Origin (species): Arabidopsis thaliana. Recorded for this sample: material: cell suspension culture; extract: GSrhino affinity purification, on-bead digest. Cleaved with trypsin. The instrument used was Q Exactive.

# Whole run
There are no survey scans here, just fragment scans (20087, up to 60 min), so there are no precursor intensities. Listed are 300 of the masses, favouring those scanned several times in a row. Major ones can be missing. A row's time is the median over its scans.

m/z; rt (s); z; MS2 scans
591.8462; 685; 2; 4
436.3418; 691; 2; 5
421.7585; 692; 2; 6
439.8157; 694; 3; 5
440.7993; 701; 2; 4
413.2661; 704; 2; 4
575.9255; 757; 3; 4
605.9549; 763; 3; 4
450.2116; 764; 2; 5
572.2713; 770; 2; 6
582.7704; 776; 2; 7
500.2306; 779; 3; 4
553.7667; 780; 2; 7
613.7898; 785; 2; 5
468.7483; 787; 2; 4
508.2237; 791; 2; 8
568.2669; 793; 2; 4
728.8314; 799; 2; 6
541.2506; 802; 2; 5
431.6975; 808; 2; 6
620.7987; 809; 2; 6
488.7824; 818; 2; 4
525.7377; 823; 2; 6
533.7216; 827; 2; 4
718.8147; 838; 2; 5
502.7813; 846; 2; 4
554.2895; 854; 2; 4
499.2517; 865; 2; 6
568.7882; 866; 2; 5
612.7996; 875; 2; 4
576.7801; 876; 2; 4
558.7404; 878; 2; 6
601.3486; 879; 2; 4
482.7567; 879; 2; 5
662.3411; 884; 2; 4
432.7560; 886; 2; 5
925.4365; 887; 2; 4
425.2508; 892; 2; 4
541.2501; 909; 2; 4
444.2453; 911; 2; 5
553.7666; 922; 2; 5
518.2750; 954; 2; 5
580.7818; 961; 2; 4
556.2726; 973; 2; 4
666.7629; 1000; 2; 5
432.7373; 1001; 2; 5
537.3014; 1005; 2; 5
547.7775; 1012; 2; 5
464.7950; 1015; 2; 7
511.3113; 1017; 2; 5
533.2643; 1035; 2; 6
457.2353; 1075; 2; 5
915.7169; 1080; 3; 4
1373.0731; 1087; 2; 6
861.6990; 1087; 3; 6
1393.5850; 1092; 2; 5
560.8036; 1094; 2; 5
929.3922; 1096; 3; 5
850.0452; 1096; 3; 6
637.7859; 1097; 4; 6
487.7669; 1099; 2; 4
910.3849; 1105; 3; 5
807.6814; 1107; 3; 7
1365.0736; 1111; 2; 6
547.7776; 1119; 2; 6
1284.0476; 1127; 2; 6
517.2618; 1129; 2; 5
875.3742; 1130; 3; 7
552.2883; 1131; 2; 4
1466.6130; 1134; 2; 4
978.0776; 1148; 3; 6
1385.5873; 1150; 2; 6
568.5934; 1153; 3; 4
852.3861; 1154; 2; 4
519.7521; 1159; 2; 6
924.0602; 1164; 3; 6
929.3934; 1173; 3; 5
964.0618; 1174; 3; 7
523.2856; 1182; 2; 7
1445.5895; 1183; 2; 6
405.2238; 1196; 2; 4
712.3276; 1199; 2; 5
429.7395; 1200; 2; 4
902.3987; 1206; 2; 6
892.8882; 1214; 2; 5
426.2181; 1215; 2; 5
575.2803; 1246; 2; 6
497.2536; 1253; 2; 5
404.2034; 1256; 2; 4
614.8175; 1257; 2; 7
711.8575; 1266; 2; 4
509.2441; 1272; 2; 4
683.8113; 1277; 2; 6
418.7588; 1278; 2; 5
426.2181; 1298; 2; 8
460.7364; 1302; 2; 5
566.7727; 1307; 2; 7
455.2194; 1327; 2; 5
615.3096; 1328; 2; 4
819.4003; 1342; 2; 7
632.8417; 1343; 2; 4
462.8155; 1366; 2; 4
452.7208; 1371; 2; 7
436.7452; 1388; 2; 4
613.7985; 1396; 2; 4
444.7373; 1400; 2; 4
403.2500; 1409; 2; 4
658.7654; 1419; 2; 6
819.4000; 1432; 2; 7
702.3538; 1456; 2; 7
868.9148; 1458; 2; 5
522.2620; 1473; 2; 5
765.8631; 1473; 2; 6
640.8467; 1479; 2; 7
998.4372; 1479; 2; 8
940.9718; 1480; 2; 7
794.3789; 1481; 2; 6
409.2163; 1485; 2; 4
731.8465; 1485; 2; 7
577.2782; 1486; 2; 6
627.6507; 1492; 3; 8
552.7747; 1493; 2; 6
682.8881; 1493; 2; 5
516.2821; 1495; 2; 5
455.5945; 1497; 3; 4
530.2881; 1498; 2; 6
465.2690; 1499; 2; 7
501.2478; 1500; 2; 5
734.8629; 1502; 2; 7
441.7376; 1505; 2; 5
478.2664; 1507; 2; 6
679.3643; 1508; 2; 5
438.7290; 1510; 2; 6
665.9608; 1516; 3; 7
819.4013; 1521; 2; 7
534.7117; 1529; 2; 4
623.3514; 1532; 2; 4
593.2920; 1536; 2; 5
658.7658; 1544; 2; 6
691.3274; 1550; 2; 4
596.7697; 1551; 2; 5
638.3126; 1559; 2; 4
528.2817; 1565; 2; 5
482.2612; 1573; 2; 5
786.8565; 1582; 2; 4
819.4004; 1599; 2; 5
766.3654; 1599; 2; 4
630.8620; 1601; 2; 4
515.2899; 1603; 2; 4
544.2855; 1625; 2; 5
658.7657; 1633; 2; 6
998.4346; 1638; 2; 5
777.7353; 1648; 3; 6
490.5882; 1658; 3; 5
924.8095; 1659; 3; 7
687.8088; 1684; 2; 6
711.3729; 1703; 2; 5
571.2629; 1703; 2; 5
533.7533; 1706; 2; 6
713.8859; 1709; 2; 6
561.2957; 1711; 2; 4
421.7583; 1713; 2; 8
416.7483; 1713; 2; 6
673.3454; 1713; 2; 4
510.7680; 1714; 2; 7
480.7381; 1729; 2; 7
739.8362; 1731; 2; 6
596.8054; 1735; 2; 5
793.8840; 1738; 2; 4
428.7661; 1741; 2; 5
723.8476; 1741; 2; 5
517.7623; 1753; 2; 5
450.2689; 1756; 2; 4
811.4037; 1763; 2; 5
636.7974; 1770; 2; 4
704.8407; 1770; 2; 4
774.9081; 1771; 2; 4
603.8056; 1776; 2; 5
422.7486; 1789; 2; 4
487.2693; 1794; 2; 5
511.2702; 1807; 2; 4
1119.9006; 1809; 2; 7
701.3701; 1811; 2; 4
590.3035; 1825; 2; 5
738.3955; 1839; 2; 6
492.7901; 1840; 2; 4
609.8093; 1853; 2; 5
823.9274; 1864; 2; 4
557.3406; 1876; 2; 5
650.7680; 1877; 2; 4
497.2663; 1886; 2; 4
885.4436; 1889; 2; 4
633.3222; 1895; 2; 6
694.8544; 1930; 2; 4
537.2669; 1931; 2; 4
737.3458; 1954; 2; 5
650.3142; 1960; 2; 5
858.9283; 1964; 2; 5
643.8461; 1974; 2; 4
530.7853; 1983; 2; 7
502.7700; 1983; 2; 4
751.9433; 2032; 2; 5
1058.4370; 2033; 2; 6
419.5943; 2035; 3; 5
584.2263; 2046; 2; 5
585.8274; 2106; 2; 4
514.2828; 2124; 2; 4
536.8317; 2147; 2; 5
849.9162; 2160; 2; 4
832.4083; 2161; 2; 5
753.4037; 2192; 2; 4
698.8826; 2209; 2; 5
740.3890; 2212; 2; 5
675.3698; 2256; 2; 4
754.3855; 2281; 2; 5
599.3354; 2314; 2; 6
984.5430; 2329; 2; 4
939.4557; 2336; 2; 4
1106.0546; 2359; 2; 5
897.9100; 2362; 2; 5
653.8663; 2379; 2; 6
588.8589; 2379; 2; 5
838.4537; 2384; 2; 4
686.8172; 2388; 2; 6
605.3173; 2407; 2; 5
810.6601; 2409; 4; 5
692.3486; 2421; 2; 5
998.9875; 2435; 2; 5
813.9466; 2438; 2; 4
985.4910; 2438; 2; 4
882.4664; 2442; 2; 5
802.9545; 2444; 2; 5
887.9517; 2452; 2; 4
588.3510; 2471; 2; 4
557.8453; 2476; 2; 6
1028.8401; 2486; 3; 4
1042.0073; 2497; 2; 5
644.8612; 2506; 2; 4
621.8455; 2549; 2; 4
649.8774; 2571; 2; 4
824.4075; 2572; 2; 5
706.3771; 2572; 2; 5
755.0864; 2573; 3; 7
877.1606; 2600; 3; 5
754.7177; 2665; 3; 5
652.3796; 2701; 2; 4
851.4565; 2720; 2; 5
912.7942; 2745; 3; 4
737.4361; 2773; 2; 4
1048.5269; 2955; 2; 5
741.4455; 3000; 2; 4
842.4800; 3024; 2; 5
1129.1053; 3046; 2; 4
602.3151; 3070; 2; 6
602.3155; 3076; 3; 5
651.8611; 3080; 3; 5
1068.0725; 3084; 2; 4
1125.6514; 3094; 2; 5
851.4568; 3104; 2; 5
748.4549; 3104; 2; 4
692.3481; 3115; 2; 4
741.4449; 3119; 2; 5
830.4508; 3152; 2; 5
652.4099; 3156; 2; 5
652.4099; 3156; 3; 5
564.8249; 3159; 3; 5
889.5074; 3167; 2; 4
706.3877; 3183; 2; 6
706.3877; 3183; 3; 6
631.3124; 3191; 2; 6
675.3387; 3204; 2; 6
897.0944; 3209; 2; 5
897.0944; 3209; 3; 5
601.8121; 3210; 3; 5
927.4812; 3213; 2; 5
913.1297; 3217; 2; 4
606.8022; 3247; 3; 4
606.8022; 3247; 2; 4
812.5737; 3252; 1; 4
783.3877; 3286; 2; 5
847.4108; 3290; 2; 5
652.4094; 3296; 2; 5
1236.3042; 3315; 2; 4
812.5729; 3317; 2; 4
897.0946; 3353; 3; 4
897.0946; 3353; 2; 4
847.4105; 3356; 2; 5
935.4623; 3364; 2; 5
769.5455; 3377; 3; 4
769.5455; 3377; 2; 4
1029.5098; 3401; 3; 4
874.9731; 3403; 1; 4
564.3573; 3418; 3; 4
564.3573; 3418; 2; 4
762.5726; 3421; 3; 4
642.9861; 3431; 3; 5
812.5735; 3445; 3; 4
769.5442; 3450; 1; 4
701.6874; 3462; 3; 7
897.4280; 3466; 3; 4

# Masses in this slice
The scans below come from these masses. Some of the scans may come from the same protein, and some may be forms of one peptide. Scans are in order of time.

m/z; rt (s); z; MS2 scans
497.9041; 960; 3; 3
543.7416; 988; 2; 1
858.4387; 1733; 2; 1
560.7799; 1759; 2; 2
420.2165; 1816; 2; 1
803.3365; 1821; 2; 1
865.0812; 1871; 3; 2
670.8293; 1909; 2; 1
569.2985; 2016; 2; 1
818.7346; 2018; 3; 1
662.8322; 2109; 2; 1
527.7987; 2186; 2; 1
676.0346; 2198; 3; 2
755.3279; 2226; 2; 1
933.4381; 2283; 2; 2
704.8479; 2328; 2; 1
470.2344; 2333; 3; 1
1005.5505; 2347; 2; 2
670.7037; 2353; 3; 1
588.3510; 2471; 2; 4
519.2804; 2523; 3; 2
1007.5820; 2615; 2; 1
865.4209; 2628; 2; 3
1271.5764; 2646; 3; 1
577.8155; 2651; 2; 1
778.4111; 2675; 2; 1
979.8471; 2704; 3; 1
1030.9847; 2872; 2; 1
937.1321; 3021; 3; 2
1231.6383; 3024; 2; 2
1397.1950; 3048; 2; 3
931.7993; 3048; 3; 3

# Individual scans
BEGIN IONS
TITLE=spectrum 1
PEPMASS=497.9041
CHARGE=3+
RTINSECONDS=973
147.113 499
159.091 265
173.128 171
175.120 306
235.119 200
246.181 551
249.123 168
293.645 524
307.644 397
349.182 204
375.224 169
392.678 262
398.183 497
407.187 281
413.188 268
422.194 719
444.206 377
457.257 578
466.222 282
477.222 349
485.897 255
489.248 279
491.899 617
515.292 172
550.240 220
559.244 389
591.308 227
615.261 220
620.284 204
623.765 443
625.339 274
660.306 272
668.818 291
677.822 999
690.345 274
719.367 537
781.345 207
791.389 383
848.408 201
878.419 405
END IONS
Best hit: HPQNHSTWEEVK
Assignment confidence: 99%
Identified fragments: y1+ = 147.113; immonium W = 159.091; b2+ = 235.119; y2+ = 246.181; b5++ = 307.644; y3+ = 375.224; b7-H2O++ = 392.678; b4+ = 477.222; parent-H2O+++ = 491.899; b9-H2O++ = 550.240; b9++ = 559.244; b10++ = 623.765; y11-H2O++ = 668.818; y11++ = 677.822; y5+ = 690.345; y6+ = 791.389; y7+ = 878.419

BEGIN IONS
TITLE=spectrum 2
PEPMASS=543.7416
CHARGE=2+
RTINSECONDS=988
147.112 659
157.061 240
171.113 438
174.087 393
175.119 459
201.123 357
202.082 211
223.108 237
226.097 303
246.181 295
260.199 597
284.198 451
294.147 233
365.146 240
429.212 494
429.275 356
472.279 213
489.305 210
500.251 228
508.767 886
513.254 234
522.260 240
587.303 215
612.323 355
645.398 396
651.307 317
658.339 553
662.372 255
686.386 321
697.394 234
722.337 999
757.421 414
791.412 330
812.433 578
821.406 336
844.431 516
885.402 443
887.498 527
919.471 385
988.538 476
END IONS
Best hit: NSYAEVEM(+15.99)K
Assignment confidence: 99%
Identified fragments: y1+ = 147.112; a2+ = 174.087; b2+ = 202.082; y2+ = 294.147; b3+ = 365.146; y4+ = 522.260; y5-CH4SO+ = 587.303; y5+ = 651.307; y6-CH4SO+ = 658.339; y6+ = 722.337; y7-CH4SO+ = 821.406; y7+ = 885.402

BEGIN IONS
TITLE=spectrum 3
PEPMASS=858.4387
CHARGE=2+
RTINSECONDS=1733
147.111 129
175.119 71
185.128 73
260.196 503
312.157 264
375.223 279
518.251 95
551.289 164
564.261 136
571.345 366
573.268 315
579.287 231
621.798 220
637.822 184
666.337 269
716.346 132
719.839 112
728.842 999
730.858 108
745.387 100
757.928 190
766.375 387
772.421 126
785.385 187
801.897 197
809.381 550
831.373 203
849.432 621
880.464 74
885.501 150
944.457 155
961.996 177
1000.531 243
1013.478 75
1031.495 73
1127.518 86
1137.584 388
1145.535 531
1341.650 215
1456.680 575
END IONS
Best hit: LAAEGHHDLSNPVDLK
Assignment confidence: 99%
Identified fragments: y1+ = 147.111; b2+ = 185.128; y2+ = 260.196; PVD internal = 312.157; y3+ = 375.223; a6+ = 551.289; b11-H2O++ = 564.261; y5+ = 571.345; b11++ = 573.268; b6+ = 579.287; b12++ = 621.798; y11++ = 637.822; y12++ = 666.337; b7+ = 716.346; b14-H2O++ = 719.839; b14++ = 728.842; y13++ = 730.858; y14++ = 766.375; y7+ = 772.421; b15++ = 785.385; y15++ = 801.897; b8+ = 831.373; parent-H2O++ = 849.432; y8+ = 885.501; b9+ = 944.457; y9+ = 1000.531; b10-H2O+ = 1013.478; b10+ = 1031.495; b11-H2O+ = 1127.518; y10+ = 1137.584; b11+ = 1145.535; b13+ = 1341.650; b14+ = 1456.680

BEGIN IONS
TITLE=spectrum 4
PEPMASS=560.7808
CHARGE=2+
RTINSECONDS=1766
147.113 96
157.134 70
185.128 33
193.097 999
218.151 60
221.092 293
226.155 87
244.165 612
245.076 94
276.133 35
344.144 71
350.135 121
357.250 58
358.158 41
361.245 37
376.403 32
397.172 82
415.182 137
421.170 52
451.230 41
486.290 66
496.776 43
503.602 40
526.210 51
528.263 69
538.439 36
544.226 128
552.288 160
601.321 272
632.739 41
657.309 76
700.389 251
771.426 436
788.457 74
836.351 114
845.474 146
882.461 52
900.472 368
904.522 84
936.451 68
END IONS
Best hit: GYEAVDEIPK
Assignment confidence: 99%
Identified fragments: y1+ = 147.113; a2+ = 193.097; b2+ = 221.092; y2-H2O+ = 226.155; y2+ = 244.165; DE internal = 245.076; VDE internal = 344.144; b3+ = 350.135; y3+ = 357.250; EAVD internal = 415.182; b4+ = 421.170; y4+ = 486.290; y5+ = 601.321; y6+ = 700.389; y7+ = 771.426; y8-H2O+ = 882.461; y8+ = 900.472

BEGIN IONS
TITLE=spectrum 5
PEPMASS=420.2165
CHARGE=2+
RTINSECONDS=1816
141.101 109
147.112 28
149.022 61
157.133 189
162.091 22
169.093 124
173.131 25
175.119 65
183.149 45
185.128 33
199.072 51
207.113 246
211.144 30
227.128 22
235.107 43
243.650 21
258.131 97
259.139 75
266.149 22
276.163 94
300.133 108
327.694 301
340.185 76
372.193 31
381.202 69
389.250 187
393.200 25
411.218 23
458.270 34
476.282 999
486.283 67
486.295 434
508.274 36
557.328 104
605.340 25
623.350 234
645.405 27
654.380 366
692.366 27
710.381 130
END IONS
Best hit: (+42.01)-SSFSITR
Assignment confidence: 99%
Identified fragments: y1+ = 175.119; b2-H2O+ = 199.072; SF-CO internal = 207.113; SF internal = 235.107; y2-NH3+ = 259.139; y2+ = 276.163; y3+ = 389.250; y4-H2O+ = 458.270; y4+ = 476.282; y5-H2O+ = 605.340; y5+ = 623.350; y6-H2O+ = 692.366; y6+ = 710.381

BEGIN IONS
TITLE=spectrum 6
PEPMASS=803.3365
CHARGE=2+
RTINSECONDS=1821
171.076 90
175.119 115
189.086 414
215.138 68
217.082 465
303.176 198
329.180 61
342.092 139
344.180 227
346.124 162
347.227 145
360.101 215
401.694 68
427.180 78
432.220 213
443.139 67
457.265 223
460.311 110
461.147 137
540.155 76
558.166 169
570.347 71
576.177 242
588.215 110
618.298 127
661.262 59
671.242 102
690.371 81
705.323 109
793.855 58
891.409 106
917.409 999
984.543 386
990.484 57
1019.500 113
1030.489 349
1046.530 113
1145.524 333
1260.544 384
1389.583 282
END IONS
Best hit: SEEDDLDPSWEQR
Assignment confidence: 99%
Identified fragments: y1+ = 175.119; a2+ = 189.086; b2+ = 217.082; y2+ = 303.176; EDD-H2O internal = 342.092; b3+ = 346.124; EDD internal = 360.101; y6++ = 401.694; y3+ = 432.220; b4-H2O+ = 443.139; b4+ = 461.147; b5-H2O+ = 558.166; b5+ = 576.177; y4+ = 618.298; b6-H2O+ = 671.242; y5+ = 705.323; y7+ = 917.409; y8+ = 1030.489; y9+ = 1145.524; y10+ = 1260.544; y11+ = 1389.583

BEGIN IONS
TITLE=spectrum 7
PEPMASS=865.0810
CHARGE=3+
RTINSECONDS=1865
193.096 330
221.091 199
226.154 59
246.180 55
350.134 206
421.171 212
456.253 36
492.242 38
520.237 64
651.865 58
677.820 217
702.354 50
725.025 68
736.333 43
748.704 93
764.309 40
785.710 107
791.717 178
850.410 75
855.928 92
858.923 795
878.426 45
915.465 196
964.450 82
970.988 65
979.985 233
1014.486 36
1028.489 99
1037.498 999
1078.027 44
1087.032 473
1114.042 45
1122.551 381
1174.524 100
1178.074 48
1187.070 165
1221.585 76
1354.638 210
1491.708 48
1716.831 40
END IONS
Compared with scan 1, the neutral mass is about 1101.53 Da heavier. Shared peaks include scan 1's y2+, y7+ and y11++. Moved by the same mass, divided by the ion's charge: that scan's b10++ to 1174.524 (b20++ here).
Best hit: GYEAVDEIPKHPQNHSTWEEVK
Assignment confidence: 99%
Identified fragments: a2+ = 193.096; b2+ = 221.091; PK internal = 226.154; y2+ = 246.180; b3+ = 350.134; b4+ = 421.171; a5+ = 492.242; b5+ = 520.237; y11++ = 677.820; y19+++ = 748.704; b7+ = 764.309; y20+++ = 791.717; y14-NH3++ = 850.410; y14++ = 858.923; y7+ = 878.426; y15++ = 915.465; y16-H2O++ = 970.988; y16++ = 979.985; y17-H2O++ = 1028.489; y17++ = 1037.498; y18-H2O++ = 1078.027; y18++ = 1087.032; y19-NH3++ = 1114.042; y19++ = 1122.551; b20++ = 1174.524; y20-H2O++ = 1178.074; y20++ = 1187.070; b11-H2O+ = 1221.585; y11+ = 1354.638; y14+ = 1716.831

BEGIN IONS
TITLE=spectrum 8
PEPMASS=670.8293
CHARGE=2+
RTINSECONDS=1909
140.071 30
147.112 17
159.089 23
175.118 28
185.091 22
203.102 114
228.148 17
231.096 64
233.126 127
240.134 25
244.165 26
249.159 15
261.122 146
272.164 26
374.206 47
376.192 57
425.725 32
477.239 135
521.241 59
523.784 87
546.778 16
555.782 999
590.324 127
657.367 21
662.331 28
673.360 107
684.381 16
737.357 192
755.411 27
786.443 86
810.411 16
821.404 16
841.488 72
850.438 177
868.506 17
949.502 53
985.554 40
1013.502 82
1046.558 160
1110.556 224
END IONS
Best hit: TEPYIM(+15.99)ITGSGR
Assignment confidence: 99%
Identified fragments: y1+ = 175.118; a2+ = 203.102; b2+ = 231.096; PY-CO internal = 233.126; PY internal = 261.122; PYI internal = 374.206; y4+ = 376.192; y8++ = 425.725; y5+ = 477.239; PYIM(+15.99) internal = 521.241; y10-CH4SO++ = 523.784; y10-H2O++ = 546.778; y10++ = 555.782; y6+ = 590.324; y7-CH4SO+ = 673.360; y7+ = 737.357; y8-CH4SO+ = 786.443; y8+ = 850.438; y9-CH4SO+ = 949.502; y9+ = 1013.502; y10-CH4SO+ = 1046.558; y10+ = 1110.556

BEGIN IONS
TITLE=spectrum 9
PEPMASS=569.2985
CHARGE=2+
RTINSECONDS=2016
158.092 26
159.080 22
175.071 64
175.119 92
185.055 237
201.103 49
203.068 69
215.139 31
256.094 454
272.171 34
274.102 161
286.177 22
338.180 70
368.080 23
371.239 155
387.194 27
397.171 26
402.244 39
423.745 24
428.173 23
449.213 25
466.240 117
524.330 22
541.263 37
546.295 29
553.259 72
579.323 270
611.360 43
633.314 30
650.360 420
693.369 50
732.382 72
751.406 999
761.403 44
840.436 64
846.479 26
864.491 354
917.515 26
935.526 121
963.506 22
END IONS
Best hit: DSALTALQYR
Assignment confidence: 99%
Identified fragments: y1-NH3+ = 158.092; a2+ = 175.071; y1+ = 175.119; b2-H2O+ = 185.055; b2+ = 203.068; LT internal = 215.139; b3-H2O+ = 256.094; b3+ = 274.102; ALT internal = 286.177; y2+ = 338.180; y7-H2O++ = 423.745; y3-NH3+ = 449.213; y3+ = 466.240; b6-H2O+ = 541.263; y4+ = 579.323; y5+ = 650.360; y6+ = 751.406; y7-H2O+ = 846.479; y7+ = 864.491; y8-H2O+ = 917.515; y8+ = 935.526

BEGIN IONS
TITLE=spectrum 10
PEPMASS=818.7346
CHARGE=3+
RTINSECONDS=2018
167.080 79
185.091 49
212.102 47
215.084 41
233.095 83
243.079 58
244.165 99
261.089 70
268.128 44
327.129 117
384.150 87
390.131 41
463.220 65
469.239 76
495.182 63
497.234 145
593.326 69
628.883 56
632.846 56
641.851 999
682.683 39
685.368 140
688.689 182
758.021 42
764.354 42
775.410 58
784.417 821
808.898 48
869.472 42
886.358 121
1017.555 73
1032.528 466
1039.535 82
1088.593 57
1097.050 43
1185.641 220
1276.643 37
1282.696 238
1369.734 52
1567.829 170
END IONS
Best hit: EMEPNDGLPTSPPAGSTLESAKPK with an M+1 precursor
Assignment confidence: 90%
Identified fragments: SP-H2O internal = 167.080; SP internal = 185.091; PN internal = 212.102; a2+ = 233.095; b2-H2O+ = 243.079; y2+ = 244.165; b2+ = 261.089; PND internal = 327.129; PNDG internal = 384.150; b3+ = 390.131; PNDGL internal = 497.234; y12++ = 593.326; y13-H2O++ = 632.846; y13++ = 641.851; y14++ = 685.368; y21+++ = 688.689; y16-H2O++ = 775.410; y16++ = 784.417; y18++ = 869.472; b8+ = 886.358; y10+ = 1017.555; y21++ = 1032.528; y11+ = 1088.593; y22++ = 1097.050; y12+ = 1185.641; y13+ = 1282.696; y14+ = 1369.734; y16+ = 1567.829

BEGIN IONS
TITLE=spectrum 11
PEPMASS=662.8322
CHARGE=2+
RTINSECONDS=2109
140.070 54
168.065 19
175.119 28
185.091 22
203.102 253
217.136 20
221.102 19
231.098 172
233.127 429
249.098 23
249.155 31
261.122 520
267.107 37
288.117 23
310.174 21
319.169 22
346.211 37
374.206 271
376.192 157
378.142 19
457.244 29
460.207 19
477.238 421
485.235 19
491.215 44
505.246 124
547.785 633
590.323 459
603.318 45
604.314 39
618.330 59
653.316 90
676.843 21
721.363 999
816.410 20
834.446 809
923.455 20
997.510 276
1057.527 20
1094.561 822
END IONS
Compared with scan 8, the neutral mass is about 15.99 Da lighter. Recurring here: scan 8's b2+, y1+, y4+, y5+ and y6+. Shifted by that mass, divided by the ion's charge: that scan's y7+ to 721.363, y8+ to 834.446, y9+ to 997.510, y10+ to 1094.561, y10++ to 547.785.
Best hit: TEPYIMITGSGR
Assignment confidence: 99%
Identified fragments: y1+ = 175.119; a2+ = 203.102; b2+ = 231.098; PY-CO internal = 233.127; PY internal = 261.122; y3+ = 319.169; PYI internal = 374.206; y4+ = 376.192; y5+ = 477.238; b4+ = 491.215; PYIM internal = 505.246; y10++ = 547.785; y6+ = 590.323; PYIMI internal = 618.330; y7+ = 721.363; y8+ = 834.446; y9+ = 997.510; y10+ = 1094.561

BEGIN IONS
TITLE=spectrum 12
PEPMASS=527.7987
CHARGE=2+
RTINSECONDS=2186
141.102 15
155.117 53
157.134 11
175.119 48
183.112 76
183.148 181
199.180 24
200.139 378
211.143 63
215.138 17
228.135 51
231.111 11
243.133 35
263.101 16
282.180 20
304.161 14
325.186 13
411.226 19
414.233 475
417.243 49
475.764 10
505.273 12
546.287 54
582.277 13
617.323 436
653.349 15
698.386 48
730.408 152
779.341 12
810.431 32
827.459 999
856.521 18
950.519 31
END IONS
Best hit: NLPIAELER
Assignment confidence: 99%
Identified fragments: y1+ = 175.119; LP-CO internal = 183.148; a2+ = 200.139; LP internal = 211.143; EL-CO internal = 215.138; b2+ = 228.135; EL internal = 243.133; PIA internal = 282.180; y2+ = 304.161; b3+ = 325.186; y7++ = 414.233; y3+ = 417.243; y4+ = 546.287; y5+ = 617.323; PIAELE internal = 653.349; y6+ = 730.408; y7-NH3+ = 810.431; y7+ = 827.459

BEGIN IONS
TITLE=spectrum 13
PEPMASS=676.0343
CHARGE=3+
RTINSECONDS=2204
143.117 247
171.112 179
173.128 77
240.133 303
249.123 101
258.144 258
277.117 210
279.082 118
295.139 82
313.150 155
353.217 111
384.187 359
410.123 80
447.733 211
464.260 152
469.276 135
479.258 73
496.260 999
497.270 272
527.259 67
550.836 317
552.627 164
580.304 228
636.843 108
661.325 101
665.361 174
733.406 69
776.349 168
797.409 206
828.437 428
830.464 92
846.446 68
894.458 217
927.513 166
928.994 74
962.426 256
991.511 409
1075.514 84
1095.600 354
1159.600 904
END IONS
Best hit: AVSLPSQALPAPPPGHM(+15.99)AIR
Assignment confidence: 85%
Identified fragments: a2+ = 143.117; b2+ = 171.112; b3-H2O+ = 240.133; b3+ = 258.144; PSQ-H2O internal = 295.139; PSQ internal = 313.150; b4-H2O+ = 353.217; PSQA internal = 384.187; y8++ = 447.733; y9-CH4SO++ = 464.260; y9++ = 496.260; PSQAL internal = 497.270; y11++ = 580.304; y12++ = 636.843; b7-H2O+ = 665.361; y7-CH4SO+ = 733.406; y7+ = 797.409; y16++ = 828.437; y8-CH4SO+ = 830.464; y8+ = 894.458; y9-CH4SO+ = 927.513; y9+ = 991.511; y11-CH4SO+ = 1095.600; y11+ = 1159.600

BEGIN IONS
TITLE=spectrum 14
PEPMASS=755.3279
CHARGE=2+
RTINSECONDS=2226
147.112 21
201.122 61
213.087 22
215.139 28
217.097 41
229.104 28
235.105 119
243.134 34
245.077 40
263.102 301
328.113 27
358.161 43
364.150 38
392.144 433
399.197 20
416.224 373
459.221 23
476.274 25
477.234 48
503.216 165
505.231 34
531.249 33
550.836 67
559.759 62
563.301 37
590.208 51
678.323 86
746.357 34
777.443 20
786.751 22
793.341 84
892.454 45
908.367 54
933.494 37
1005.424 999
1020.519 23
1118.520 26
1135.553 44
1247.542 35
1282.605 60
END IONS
Best hit: FDELPDDFDPSGR
Assignment confidence: 99%
Identified fragments: PD internal = 213.087; EL-CO internal = 215.139; a2+ = 235.105; EL internal = 243.134; DE internal = 245.077; b2+ = 263.102; PDD internal = 328.113; DEL internal = 358.161; a3+ = 364.150; b3+ = 392.144; y4-NH3+ = 399.197; y4+ = 416.224; a4+ = 477.234; y9++ = 503.216; b4+ = 505.231; y5+ = 531.249; y10++ = 559.759; PDDFD internal = 590.208; y6+ = 678.323; y7+ = 793.341; y8+ = 908.367; y9+ = 1005.424; y10+ = 1118.520; y11+ = 1247.542

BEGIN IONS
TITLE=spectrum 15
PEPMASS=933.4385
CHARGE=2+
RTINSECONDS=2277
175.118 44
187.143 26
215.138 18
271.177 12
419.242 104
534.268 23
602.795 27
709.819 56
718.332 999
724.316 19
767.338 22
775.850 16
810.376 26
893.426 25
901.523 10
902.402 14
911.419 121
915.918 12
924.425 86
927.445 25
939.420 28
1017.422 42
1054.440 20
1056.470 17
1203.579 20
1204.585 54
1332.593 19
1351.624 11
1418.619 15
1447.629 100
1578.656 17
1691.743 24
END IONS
Best hit: TLTDPQRDEFEDMLR
Assignment confidence: 99%
Identified fragments: y1+ = 175.118; a2+ = 187.143; b2+ = 215.138; y2-NH3+ = 271.177; y3+ = 419.242; y4+ = 534.268; y11-NH3++ = 709.819; y11++ = 718.332; b12++ = 724.316; y12-NH3++ = 767.338; y12++ = 775.850; y6+ = 810.376; parent-H2O++ = 924.425; b8+ = 927.445; y7+ = 939.420; y8+ = 1054.440; b11+ = 1332.593; y11-NH3+ = 1418.619; b12+ = 1447.629; b13+ = 1578.656; b14+ = 1691.743

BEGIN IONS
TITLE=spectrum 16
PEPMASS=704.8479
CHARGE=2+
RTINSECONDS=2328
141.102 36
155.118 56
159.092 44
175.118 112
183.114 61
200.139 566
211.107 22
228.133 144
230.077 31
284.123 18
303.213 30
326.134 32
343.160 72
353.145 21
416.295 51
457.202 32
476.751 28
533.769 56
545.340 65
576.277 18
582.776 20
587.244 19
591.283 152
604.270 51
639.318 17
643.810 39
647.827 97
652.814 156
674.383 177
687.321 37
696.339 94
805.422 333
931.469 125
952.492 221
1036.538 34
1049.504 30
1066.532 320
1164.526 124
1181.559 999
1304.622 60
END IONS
Best hit: NIDNFMEELKR
Assignment confidence: 99%
Identified fragments: y1+ = 175.118; a2+ = 200.139; b2-NH3+ = 211.107; b2+ = 228.133; DN internal = 230.077; y2+ = 303.213; b3-NH3+ = 326.134; b3+ = 343.160; y3+ = 416.295; b4+ = 457.202; y7++ = 476.751; y8++ = 533.769; y4+ = 545.340; a5+ = 576.277; b5-NH3+ = 587.244; y9++ = 591.283; b5+ = 604.270; y10-NH3++ = 639.318; y10++ = 647.827; y5+ = 674.383; parent-NH3++ = 696.339; y6+ = 805.422; y7+ = 952.492; y8-NH3+ = 1049.504; y8+ = 1066.532; y9-NH3+ = 1164.526; y9+ = 1181.559

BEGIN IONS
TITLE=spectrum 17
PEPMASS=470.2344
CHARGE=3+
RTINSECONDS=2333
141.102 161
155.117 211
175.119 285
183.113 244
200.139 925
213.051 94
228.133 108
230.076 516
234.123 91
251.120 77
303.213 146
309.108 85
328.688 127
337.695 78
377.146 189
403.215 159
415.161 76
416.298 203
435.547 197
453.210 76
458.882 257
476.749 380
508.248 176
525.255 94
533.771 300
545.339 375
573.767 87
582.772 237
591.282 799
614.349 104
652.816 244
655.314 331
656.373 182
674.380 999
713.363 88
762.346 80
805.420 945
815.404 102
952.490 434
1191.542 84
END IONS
The same neutral mass as scan 16, in a different charge state and at about the same time. Shared peaks include that scan's y3+, y4+, y5+, y6+, y7+, y7++, y8++ and y9++.
Best hit: NIDNFMEELKR
Assignment confidence: 99%
Identified fragments: y1+ = 175.119; a2+ = 200.139; b2+ = 228.133; DN internal = 230.076; y2+ = 303.213; y5-H2O++ = 328.688; y5++ = 337.695; DNF internal = 377.146; y6++ = 403.215; y3+ = 416.298; y7++ = 476.749; y8-NH3++ = 525.255; y8++ = 533.771; y4+ = 545.339; y9-NH3++ = 582.772; y9++ = 591.282; y5-H2O+ = 656.373; y5+ = 674.380; y6+ = 805.420; y7+ = 952.490

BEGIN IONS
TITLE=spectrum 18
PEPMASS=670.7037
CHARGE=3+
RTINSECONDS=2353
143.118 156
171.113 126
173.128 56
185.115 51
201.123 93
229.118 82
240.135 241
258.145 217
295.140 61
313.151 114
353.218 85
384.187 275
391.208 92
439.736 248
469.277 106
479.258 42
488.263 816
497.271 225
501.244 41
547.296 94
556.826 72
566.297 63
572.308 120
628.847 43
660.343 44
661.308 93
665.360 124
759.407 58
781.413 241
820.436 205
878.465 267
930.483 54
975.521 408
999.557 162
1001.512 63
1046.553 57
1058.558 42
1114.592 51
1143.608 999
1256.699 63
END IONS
Against scan 13, this peptide measures about 15.99 Da lighter. Recurring here: scan 13's b2+ and b3+. Shifted by that mass, divided by the ion's charge: that scan's y7+ to 781.413, y8+ to 878.465, y8++ to 439.736, y9+ to 975.521, y9++ to 488.263.
Best hit: AVSLPSQALPAPPPGHMAIR
Assignment confidence: 90%
Identified fragments: a2+ = 143.118; b2+ = 171.113; SL-CO internal = 173.128; SL internal = 201.123; b3-H2O+ = 240.135; b3+ = 258.145; PSQ-H2O internal = 295.140; PSQ internal = 313.151; b4-H2O+ = 353.218; PSQA internal = 384.187; y7++ = 391.208; y8++ = 439.736; y9++ = 488.263; PSQAL internal = 497.271; y11++ = 572.308; y12++ = 628.847; b7-H2O+ = 665.360; y7+ = 781.413; y16++ = 820.436; y8+ = 878.465; y9+ = 975.521; y10+ = 1046.553; y11+ = 1143.608; y12+ = 1256.699

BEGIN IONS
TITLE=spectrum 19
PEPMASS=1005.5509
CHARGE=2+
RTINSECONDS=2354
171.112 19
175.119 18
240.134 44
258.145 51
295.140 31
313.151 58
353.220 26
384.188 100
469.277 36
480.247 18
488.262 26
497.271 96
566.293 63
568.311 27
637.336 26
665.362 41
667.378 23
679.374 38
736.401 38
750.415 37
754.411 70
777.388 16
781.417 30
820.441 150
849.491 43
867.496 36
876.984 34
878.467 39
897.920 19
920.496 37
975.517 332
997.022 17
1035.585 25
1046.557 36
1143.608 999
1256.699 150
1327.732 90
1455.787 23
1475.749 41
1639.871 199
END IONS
Same neutral mass as scan 18, at another charge and at about the same time. Shared peaks include that scan's b3+, y7+, y8+, y9+, y10+, y11+, y12+ and y16++.
Best hit: AVSLPSQALPAPPPGHMAIR
Assignment confidence: 99%
Identified fragments: b2+ = 171.112; y1+ = 175.119; b3-H2O+ = 240.134; b3+ = 258.145; PSQ-H2O internal = 295.140; PSQ internal = 313.151; b4-H2O+ = 353.220; PSQA internal = 384.188; PSQAL internal = 497.271; b7-H2O+ = 665.362; b8-H2O+ = 736.401; b8+ = 754.411; y7+ = 781.417; y16++ = 820.441; b9-H2O+ = 849.491; b9+ = 867.496; y17++ = 876.984; y8+ = 878.467; y18++ = 920.496; y9+ = 975.517; b11+ = 1035.585; y10+ = 1046.557; y11+ = 1143.608; y12+ = 1256.699; y13+ = 1327.732; y14+ = 1455.787; y16+ = 1639.871

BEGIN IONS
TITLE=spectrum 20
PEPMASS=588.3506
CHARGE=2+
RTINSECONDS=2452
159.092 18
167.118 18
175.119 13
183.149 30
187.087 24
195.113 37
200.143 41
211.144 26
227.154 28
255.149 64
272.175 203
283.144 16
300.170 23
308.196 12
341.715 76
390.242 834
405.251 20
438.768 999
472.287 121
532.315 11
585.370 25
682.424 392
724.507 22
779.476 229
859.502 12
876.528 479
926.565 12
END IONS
Best hit: WIPPPLPVTR
Assignment confidence: 99%
Identified fragments: immonium W = 159.092; PP-CO internal = 167.118; y1+ = 175.119; IP-CO internal = 183.149; PP internal = 195.113; IP internal = 211.144; a2+ = 272.175; b2+ = 300.170; IPP internal = 308.196; y6++ = 341.715; y7++ = 390.242; IPPP internal = 405.251; y8++ = 438.768; y4+ = 472.287; y5+ = 585.370; y6+ = 682.424; y7+ = 779.476; y8-NH3+ = 859.502; y8+ = 876.528

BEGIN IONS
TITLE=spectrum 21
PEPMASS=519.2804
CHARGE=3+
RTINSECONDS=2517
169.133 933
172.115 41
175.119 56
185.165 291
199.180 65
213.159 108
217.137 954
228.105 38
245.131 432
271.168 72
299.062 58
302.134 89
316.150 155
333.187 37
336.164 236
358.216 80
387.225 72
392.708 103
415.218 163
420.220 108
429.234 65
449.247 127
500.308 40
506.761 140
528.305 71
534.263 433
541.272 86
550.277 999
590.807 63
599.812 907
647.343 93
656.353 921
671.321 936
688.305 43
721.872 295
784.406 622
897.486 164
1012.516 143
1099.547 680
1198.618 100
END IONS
Best hit: LMLVSDILHNSSAR
Assignment confidence: 60%
Alternative assignments: LMLVSDIIHNSSAR, probability 35%
Identified fragments, taking the likeliest candidate: y1+ = 175.119; LV-CO internal = 185.165; LV internal = 213.159; a2+ = 217.137; b2+ = 245.131; VSD internal = 302.134; SDI internal = 316.150; y3+ = 333.187; y6++ = 336.164; b3+ = 358.216; y7++ = 392.708; LVSD internal = 415.218; y4+ = 420.220; SDIL internal = 429.234; y8++ = 449.247; y9++ = 506.761; y5+ = 534.263; y10-H2O++ = 541.272; y10++ = 550.277; y11-H2O++ = 590.807; y11++ = 599.812; y12-H2O++ = 647.343; y12++ = 656.353; y6+ = 671.321; y13++ = 721.872; y7+ = 784.406; y8+ = 897.486; y9+ = 1012.516; y10+ = 1099.547; y11+ = 1198.618

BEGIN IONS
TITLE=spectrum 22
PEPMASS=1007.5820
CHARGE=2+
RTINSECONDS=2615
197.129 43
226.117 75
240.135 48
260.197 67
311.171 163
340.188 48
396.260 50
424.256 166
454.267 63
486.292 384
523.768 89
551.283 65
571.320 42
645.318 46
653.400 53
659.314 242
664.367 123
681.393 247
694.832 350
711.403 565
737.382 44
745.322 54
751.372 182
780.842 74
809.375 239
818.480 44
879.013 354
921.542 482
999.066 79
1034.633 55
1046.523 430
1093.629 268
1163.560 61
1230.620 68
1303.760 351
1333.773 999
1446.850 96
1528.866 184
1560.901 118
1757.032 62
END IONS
Best hit: KEPVNLPTTIPIPQPELK
Assignment confidence: 99%
Identified fragments: PV internal = 197.129; PQ internal = 226.117; b2-H2O+ = 240.135; y2+ = 260.197; PVN internal = 311.171; PEL internal = 340.188; PVNL internal = 424.256; b4+ = 454.267; y4+ = 486.292; b5-NH3+ = 551.283; a6+ = 653.400; b6-NH3+ = 664.367; b6+ = 681.393; y6+ = 711.403; y16++ = 879.013; y8+ = 921.542; parent-NH3++ = 999.066; y9+ = 1034.633; b10+ = 1093.629; b12+ = 1303.760; y12+ = 1333.773; y13+ = 1446.850; b14+ = 1528.866; y14+ = 1560.901; y16+ = 1757.032

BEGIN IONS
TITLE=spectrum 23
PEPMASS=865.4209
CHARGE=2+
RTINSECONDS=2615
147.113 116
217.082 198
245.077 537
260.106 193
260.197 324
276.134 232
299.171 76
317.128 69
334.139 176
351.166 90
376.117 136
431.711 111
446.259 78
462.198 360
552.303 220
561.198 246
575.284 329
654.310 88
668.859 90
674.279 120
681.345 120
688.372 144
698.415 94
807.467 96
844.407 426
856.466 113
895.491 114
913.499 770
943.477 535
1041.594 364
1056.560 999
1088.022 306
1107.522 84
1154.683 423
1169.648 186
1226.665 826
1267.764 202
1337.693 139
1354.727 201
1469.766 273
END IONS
Best hit: DEMQGIIVYEYELK
Assignment confidence: 99%
Identified fragments: y1+ = 147.113; a2+ = 217.082; b2+ = 245.077; MQ internal = 260.106; y2+ = 260.197; QGI internal = 299.171; MQG internal = 317.128; b3+ = 376.117; y4+ = 552.303; b5+ = 561.198; y11-H2O++ = 668.859; b6+ = 674.279; y5+ = 681.345; y6+ = 844.407; y7+ = 943.477; y8+ = 1056.560; y9+ = 1169.648; y10+ = 1226.665; y11-NH3+ = 1337.693; y11+ = 1354.727

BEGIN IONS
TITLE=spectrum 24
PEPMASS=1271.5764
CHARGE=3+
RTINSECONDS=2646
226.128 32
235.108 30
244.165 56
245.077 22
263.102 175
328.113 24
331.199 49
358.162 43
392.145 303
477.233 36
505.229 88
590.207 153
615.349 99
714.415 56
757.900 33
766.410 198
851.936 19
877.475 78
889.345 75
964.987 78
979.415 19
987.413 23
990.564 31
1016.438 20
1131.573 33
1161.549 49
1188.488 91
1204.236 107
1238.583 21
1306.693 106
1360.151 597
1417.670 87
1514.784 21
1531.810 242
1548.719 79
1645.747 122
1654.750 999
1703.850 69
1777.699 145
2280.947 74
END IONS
Relative to scan 14, this peptide measures about 2303.07 Da heavier. Recurring here: scan 14's b2+, b3+ and b4+. Moved by the same mass, divided by the ion's charge: that scan's y9++ to 1654.750 (y31++ here).
Best hit: FDELPDDFDPSGRPGSFDDGDPQTTNLYVGNLSPK
Assignment confidence: 90%
Identified fragments: a2+ = 235.108; y2+ = 244.165; DE internal = 245.077; b2+ = 263.102; PDD internal = 328.113; y3+ = 331.199; DEL internal = 358.162; b3+ = 392.145; a4+ = 477.233; b4+ = 505.229; PDDFD internal = 590.207; y6+ = 615.349; y7+ = 714.415; y14-NH3++ = 757.900; y14++ = 766.410; y8+ = 877.475; b8+ = 979.415; y9+ = 990.564; y22++ = 1161.549; y12+ = 1306.693; y26++ = 1360.151; y27++ = 1417.670; y14-NH3+ = 1514.784; y14+ = 1531.810; y29++ = 1548.719; y31-H2O++ = 1645.747; y31++ = 1654.750; y16+ = 1703.850

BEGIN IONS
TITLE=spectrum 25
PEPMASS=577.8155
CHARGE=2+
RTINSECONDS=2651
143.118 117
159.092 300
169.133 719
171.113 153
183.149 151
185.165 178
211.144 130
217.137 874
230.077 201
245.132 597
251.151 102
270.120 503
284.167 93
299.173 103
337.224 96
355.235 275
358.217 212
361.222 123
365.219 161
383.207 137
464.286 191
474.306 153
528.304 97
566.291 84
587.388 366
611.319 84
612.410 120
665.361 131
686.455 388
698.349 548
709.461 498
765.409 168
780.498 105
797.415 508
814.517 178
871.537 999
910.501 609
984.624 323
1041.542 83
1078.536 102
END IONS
Best hit: LMLVSDILHN
Assignment confidence: 99%
Identified fragments: a2+ = 217.137; b2+ = 245.132; y2+ = 270.120; b3+ = 358.217; y3+ = 383.207; y5+ = 611.319; y6+ = 698.349; y7+ = 797.415; y8+ = 910.501; y9+ = 1041.542

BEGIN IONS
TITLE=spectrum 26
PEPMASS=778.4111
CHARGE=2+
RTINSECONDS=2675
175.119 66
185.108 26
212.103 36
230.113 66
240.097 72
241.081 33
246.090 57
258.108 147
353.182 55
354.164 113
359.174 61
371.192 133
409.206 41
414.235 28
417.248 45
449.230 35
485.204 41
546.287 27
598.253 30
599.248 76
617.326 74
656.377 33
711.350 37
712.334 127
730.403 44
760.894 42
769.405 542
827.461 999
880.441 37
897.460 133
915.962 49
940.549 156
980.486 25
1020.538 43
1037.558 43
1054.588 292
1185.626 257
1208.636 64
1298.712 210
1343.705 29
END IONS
Relative to scan 12, the neutral mass is about 501.22 Da heavier. Shared peaks include scan 12's y1+, y3+, y4+, y5+, y6+, y7+ and y7++.
Best hit: QELMNLPIAELER
Assignment confidence: 99%
Identified fragments: y1+ = 175.119; a2+ = 230.113; b2-H2O+ = 240.097; b2-NH3+ = 241.081; MN internal = 246.090; b2+ = 258.108; b3-H2O+ = 353.182; b3-NH3+ = 354.164; LMN internal = 359.174; b3+ = 371.192; y7++ = 414.235; y3+ = 417.248; b4-NH3+ = 485.204; y4+ = 546.287; b5-NH3+ = 599.248; y5+ = 617.326; b6-H2O+ = 711.350; b6-NH3+ = 712.334; y6+ = 730.403; parent-H2O++ = 769.405; y7+ = 827.461; y8+ = 940.549; y9-NH3+ = 1037.558; y9+ = 1054.588; y10+ = 1185.626; y11+ = 1298.712

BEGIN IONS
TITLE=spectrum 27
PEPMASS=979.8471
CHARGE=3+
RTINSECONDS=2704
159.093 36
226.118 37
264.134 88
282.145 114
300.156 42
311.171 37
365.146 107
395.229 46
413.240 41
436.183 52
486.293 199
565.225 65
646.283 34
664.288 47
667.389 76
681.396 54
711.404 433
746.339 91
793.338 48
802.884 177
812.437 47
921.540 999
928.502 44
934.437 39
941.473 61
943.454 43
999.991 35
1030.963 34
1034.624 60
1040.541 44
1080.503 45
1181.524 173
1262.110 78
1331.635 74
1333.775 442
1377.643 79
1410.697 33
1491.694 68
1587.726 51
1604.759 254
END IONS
Relative to scan 22, the neutral mass is about 923.37 Da heavier. Shared peaks include scan 22's y4+, y6+, y8+, y9+ and y12+. Moved by the same mass: scan 22's b4+ to 1377.643 (b12+ here), b6+ to 1604.759 (b14+ here).
Best hit: NSYAEVEMKEPVNLPTTIPIPQPELK
Assignment confidence: 99%
Identified fragments: PQ internal = 226.118; AEV-H2O internal = 282.145; AEV internal = 300.156; PVN internal = 311.171; b3+ = 365.146; LPTT internal = 413.240; b4+ = 436.183; y4+ = 486.293; b5+ = 565.225; b6-H2O+ = 646.283; b6+ = 664.288; y12++ = 667.389; y6+ = 711.404; b13++ = 746.339; b7+ = 793.338; b14++ = 802.884; y8+ = 921.540; b17-H2O++ = 943.454; b18-H2O++ = 999.991; y9+ = 1034.624; b10+ = 1181.524; y12+ = 1333.775; b12+ = 1377.643; b14-NH3+ = 1587.726; b14+ = 1604.759

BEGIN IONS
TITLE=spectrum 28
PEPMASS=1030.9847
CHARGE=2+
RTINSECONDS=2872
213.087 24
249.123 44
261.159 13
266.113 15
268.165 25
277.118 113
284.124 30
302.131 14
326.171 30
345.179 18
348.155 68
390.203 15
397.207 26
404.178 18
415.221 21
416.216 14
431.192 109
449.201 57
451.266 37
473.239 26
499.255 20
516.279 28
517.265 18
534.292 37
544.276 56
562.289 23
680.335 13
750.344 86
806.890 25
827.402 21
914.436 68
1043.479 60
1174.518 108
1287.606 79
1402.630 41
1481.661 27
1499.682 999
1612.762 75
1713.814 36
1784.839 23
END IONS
Best hit: FEATLPDIMESFNDLYR
Assignment confidence: 99%
Identified fragments: PD internal = 213.087; a2+ = 249.123; b2+ = 277.118; LPD internal = 326.171; b3+ = 348.155; EATL internal = 415.221; b4-H2O+ = 431.192; b4+ = 449.201; y3+ = 451.266; a5+ = 534.292; b5-H2O+ = 544.276; b5+ = 562.289; y5+ = 680.335; y12++ = 750.344; y13++ = 806.890; y6+ = 827.402; y7+ = 914.436; y8+ = 1043.479; y9+ = 1174.518; y10+ = 1287.606; y11+ = 1402.630; y12-H2O+ = 1481.661; y12+ = 1499.682; y13+ = 1612.762; y14+ = 1713.814; y15+ = 1784.839

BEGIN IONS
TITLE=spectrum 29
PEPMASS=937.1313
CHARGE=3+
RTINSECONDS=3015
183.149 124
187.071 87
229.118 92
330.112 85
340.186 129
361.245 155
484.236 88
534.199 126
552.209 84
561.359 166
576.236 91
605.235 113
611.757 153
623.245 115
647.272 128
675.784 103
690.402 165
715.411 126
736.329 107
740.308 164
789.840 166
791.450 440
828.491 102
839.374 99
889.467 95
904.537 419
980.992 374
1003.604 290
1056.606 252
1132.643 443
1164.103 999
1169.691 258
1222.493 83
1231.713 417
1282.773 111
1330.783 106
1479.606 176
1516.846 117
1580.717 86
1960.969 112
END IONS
Best hit: EAM(+15.99)GFALDNADAAGEVVEVLTESLTLK
Assignment confidence: 99%
Identified fragments: AD internal = 187.071; LD internal = 229.118; b3-H2O+ = 330.112; y3+ = 361.245; b5-H2O+ = 534.199; b5+ = 552.209; y5+ = 561.359; b6-H2O+ = 605.235; b6+ = 623.245; y6+ = 690.402; b7+ = 736.329; y7+ = 791.450; y8+ = 904.537; y9+ = 1003.604; y10+ = 1132.643; b12+ = 1222.493; y11+ = 1231.713; y12+ = 1330.783; b15+ = 1479.606; y14+ = 1516.846
Probably mixed in: FTTDQLLDLLQEAIVR (2+, m/z 938.02): y6+ = 715.411; y7+ = 828.491; y9+ = 1056.606; y10+ = 1169.691; y11+ = 1282.773

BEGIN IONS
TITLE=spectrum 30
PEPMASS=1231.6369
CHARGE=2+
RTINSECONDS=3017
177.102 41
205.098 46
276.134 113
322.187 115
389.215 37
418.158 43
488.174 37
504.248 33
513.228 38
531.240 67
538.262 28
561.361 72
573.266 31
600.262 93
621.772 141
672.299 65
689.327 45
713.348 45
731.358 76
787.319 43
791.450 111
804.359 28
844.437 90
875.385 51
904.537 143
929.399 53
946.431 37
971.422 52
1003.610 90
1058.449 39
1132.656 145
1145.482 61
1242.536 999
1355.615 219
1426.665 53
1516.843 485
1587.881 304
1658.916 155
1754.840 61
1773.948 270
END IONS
Compared with scan 29, the neutral mass is about 347.11 Da lighter. Shared peaks include scan 29's y5+, y7+, y8+, y9+, y10+ and y14+. Shifted by that mass: scan 29's b5+ to 205.098 (b2+ here), b6+ to 276.134 (b3+ here), b7+ to 389.215 (b4+ here), b12+ to 875.385 (b9+ here).
Best hit: GFALDNADAAGEVVEVLTESLTLK
Assignment confidence: 99%
Identified fragments: a2+ = 177.102; b2+ = 205.098; b3+ = 276.134; b4+ = 389.215; b5+ = 504.248; y5+ = 561.361; b7-NH3+ = 672.299; b7+ = 689.327; b8-NH3+ = 787.319; y7+ = 791.450; b8+ = 804.359; b9+ = 875.385; y8+ = 904.537; b10-NH3+ = 929.399; b10+ = 946.431; y9+ = 1003.610; y10+ = 1132.656; y14+ = 1516.843; y15+ = 1587.881; y16+ = 1658.916; b18-H2O+ = 1754.840; y17+ = 1773.948

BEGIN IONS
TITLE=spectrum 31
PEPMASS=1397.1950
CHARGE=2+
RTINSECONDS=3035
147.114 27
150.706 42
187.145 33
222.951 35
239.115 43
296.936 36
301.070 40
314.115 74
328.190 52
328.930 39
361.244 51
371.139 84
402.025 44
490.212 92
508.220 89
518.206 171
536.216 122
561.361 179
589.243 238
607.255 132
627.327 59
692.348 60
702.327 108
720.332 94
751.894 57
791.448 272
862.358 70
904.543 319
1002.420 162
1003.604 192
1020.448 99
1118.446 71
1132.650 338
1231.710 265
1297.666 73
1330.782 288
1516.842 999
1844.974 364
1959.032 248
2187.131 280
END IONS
Against scan 29, the neutral mass is about 16.00 Da lighter. Shared peaks include that scan's y5+, y7+, y8+, y9+, y10+, y11+, y12+ and y14+. Moved by the same mass: that scan's b5+ to 536.216, b6+ to 607.255, b7+ to 720.332.
Best hit: EAMGFALDNADAAGEVVEVLTESLTLK
Assignment confidence: 99%
Identified fragments: y1+ = 147.114; b3-H2O+ = 314.115; y3+ = 361.244; b4-H2O+ = 371.139; a5+ = 508.220; b5-H2O+ = 518.206; b5+ = 536.216; y5+ = 561.361; b6-H2O+ = 589.243; b6+ = 607.255; b7-H2O+ = 702.327; b7+ = 720.332; y7+ = 791.448; y8+ = 904.543; b10-H2O+ = 1002.420; y9+ = 1003.604; b10+ = 1020.448; b11-NH3+ = 1118.446; y10+ = 1132.650; y11+ = 1231.710; y12+ = 1330.782; y14+ = 1516.842; y18+ = 1844.974; y19+ = 1959.032; y21+ = 2187.131

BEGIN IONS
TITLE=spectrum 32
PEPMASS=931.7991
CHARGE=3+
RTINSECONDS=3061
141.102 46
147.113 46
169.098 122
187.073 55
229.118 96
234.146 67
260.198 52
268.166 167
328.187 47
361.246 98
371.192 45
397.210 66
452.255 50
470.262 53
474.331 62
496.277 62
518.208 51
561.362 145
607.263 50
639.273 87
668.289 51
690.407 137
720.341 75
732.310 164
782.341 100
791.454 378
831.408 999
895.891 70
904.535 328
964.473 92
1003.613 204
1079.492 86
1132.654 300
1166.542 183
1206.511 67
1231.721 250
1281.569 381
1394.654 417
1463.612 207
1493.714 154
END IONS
The same neutral mass as scan 31, at another charge and at about the same time. Shared peaks include scan 31's y1+, y3+, y5+, y7+, y8+, y9+, y10+ and y11+.
Best hit: EAMGFALDNADAAGEVVEVLTESLTLK
Assignment confidence: 99%
Identified fragments: y1+ = 147.113; AD internal = 187.073; LD internal = 229.118; y2+ = 260.198; EVV internal = 328.187; y3+ = 361.246; y4+ = 474.331; b5-H2O+ = 518.208; y5+ = 561.362; b6+ = 607.263; y6+ = 690.407; b7+ = 720.341; y7+ = 791.454; y8+ = 904.535; y9+ = 1003.613; y10+ = 1132.654; b12+ = 1206.511; y11+ = 1231.721; b15+ = 1463.612

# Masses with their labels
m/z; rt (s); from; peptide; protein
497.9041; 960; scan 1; HPQNHSTWEEVK; RRC1
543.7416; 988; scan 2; NSYAEVEM(+15.99)K; RRC1
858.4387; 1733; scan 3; LAAEGHHDLSNPVDLK; BPC6
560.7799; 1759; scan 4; GYEAVDEIPK; RRC1
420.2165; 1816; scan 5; (+42.01)-SSFSITR; RRC1
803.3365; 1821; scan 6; SEEDDLDPSWEQR; Protein FRA10AC1 (A0A178V7X7)
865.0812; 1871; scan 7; GYEAVDEIPKHPQNHSTWEEVK; RRC1
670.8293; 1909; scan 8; TEPYIM(+15.99)ITGSGR; RRC1
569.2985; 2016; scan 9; DSALTALQYR; BPC6
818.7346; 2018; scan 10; EMEPNDGLPTSPPAGSTLESAKPK with an M+1 precursor; BPC6
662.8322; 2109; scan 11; TEPYIMITGSGR; RRC1
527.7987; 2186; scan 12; NLPIAELER; RRC1
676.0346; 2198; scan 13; AVSLPSQALPAPPPGHM(+15.99)AIR; RRC1
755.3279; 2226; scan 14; FDELPDDFDPSGR; RRC1
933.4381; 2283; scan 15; TLTDPQRDEFEDMLR; RRC1
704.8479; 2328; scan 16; NIDNFMEELKR; RRC1
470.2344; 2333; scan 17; NIDNFMEELKR; RRC1
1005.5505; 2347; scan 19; AVSLPSQALPAPPPGHMAIR; RRC1
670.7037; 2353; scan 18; AVSLPSQALPAPPPGHMAIR; RRC1
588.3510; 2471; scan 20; WIPPPLPVTR; RRC1
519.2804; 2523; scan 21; LMLVSDILHNSSAR (I or L uncertain); RRC1 (or a close relative)
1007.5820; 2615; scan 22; KEPVNLPTTIPIPQPELK; RRC1
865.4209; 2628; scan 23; DEMQGIIVYEYELK; RRC1
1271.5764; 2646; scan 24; FDELPDDFDPSGRPGSFDDGDPQTTNLYVGNLSPK; RRC1
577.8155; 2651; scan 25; LMLVSDILHN; RRC1 (or a close relative)
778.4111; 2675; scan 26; QELMNLPIAELER; RRC1
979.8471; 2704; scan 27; NSYAEVEMKEPVNLPTTIPIPQPELK; RRC1
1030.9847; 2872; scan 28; FEATLPDIMESFNDLYR; RRC1
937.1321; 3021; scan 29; EAM(+15.99)GFALDNADAAGEVVEVLTESLTLK; RRC1
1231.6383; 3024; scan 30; GFALDNADAAGEVVEVLTESLTLK; RRC1
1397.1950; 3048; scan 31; EAMGFALDNADAAGEVVEVLTESLTLK; RRC1
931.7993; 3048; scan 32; EAMGFALDNADAAGEVVEVLTESLTLK; RRC1

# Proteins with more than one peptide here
- Scans 1, 2, 4, 5, 7, 8, 11, 12, 13, 14, 15, 16, 17, 18, 19, 20, 21, 22, 23, 24, 25, 26, 27, 28, 29, 30, 31 and 32: 22 peptides of Protein RRC1 (RRC1, Q9C5J3). These scans cover residues 2-8, 121-131, 155-189, 241-254, 260-279, 390-411, 436-450, 461-487, 498-511, 522-538, 629-641, 672-693 and 701-726 of its 946 residues. 2 of the peptides could also come from a close relative.
- Scans 3, 9 and 10: 3 peptides of Protein BASIC PENTACYSTEINE6 (BPC6, Q8L999). These scans cover residues 81-90, 144-167 and 312-327 of its 342 residues.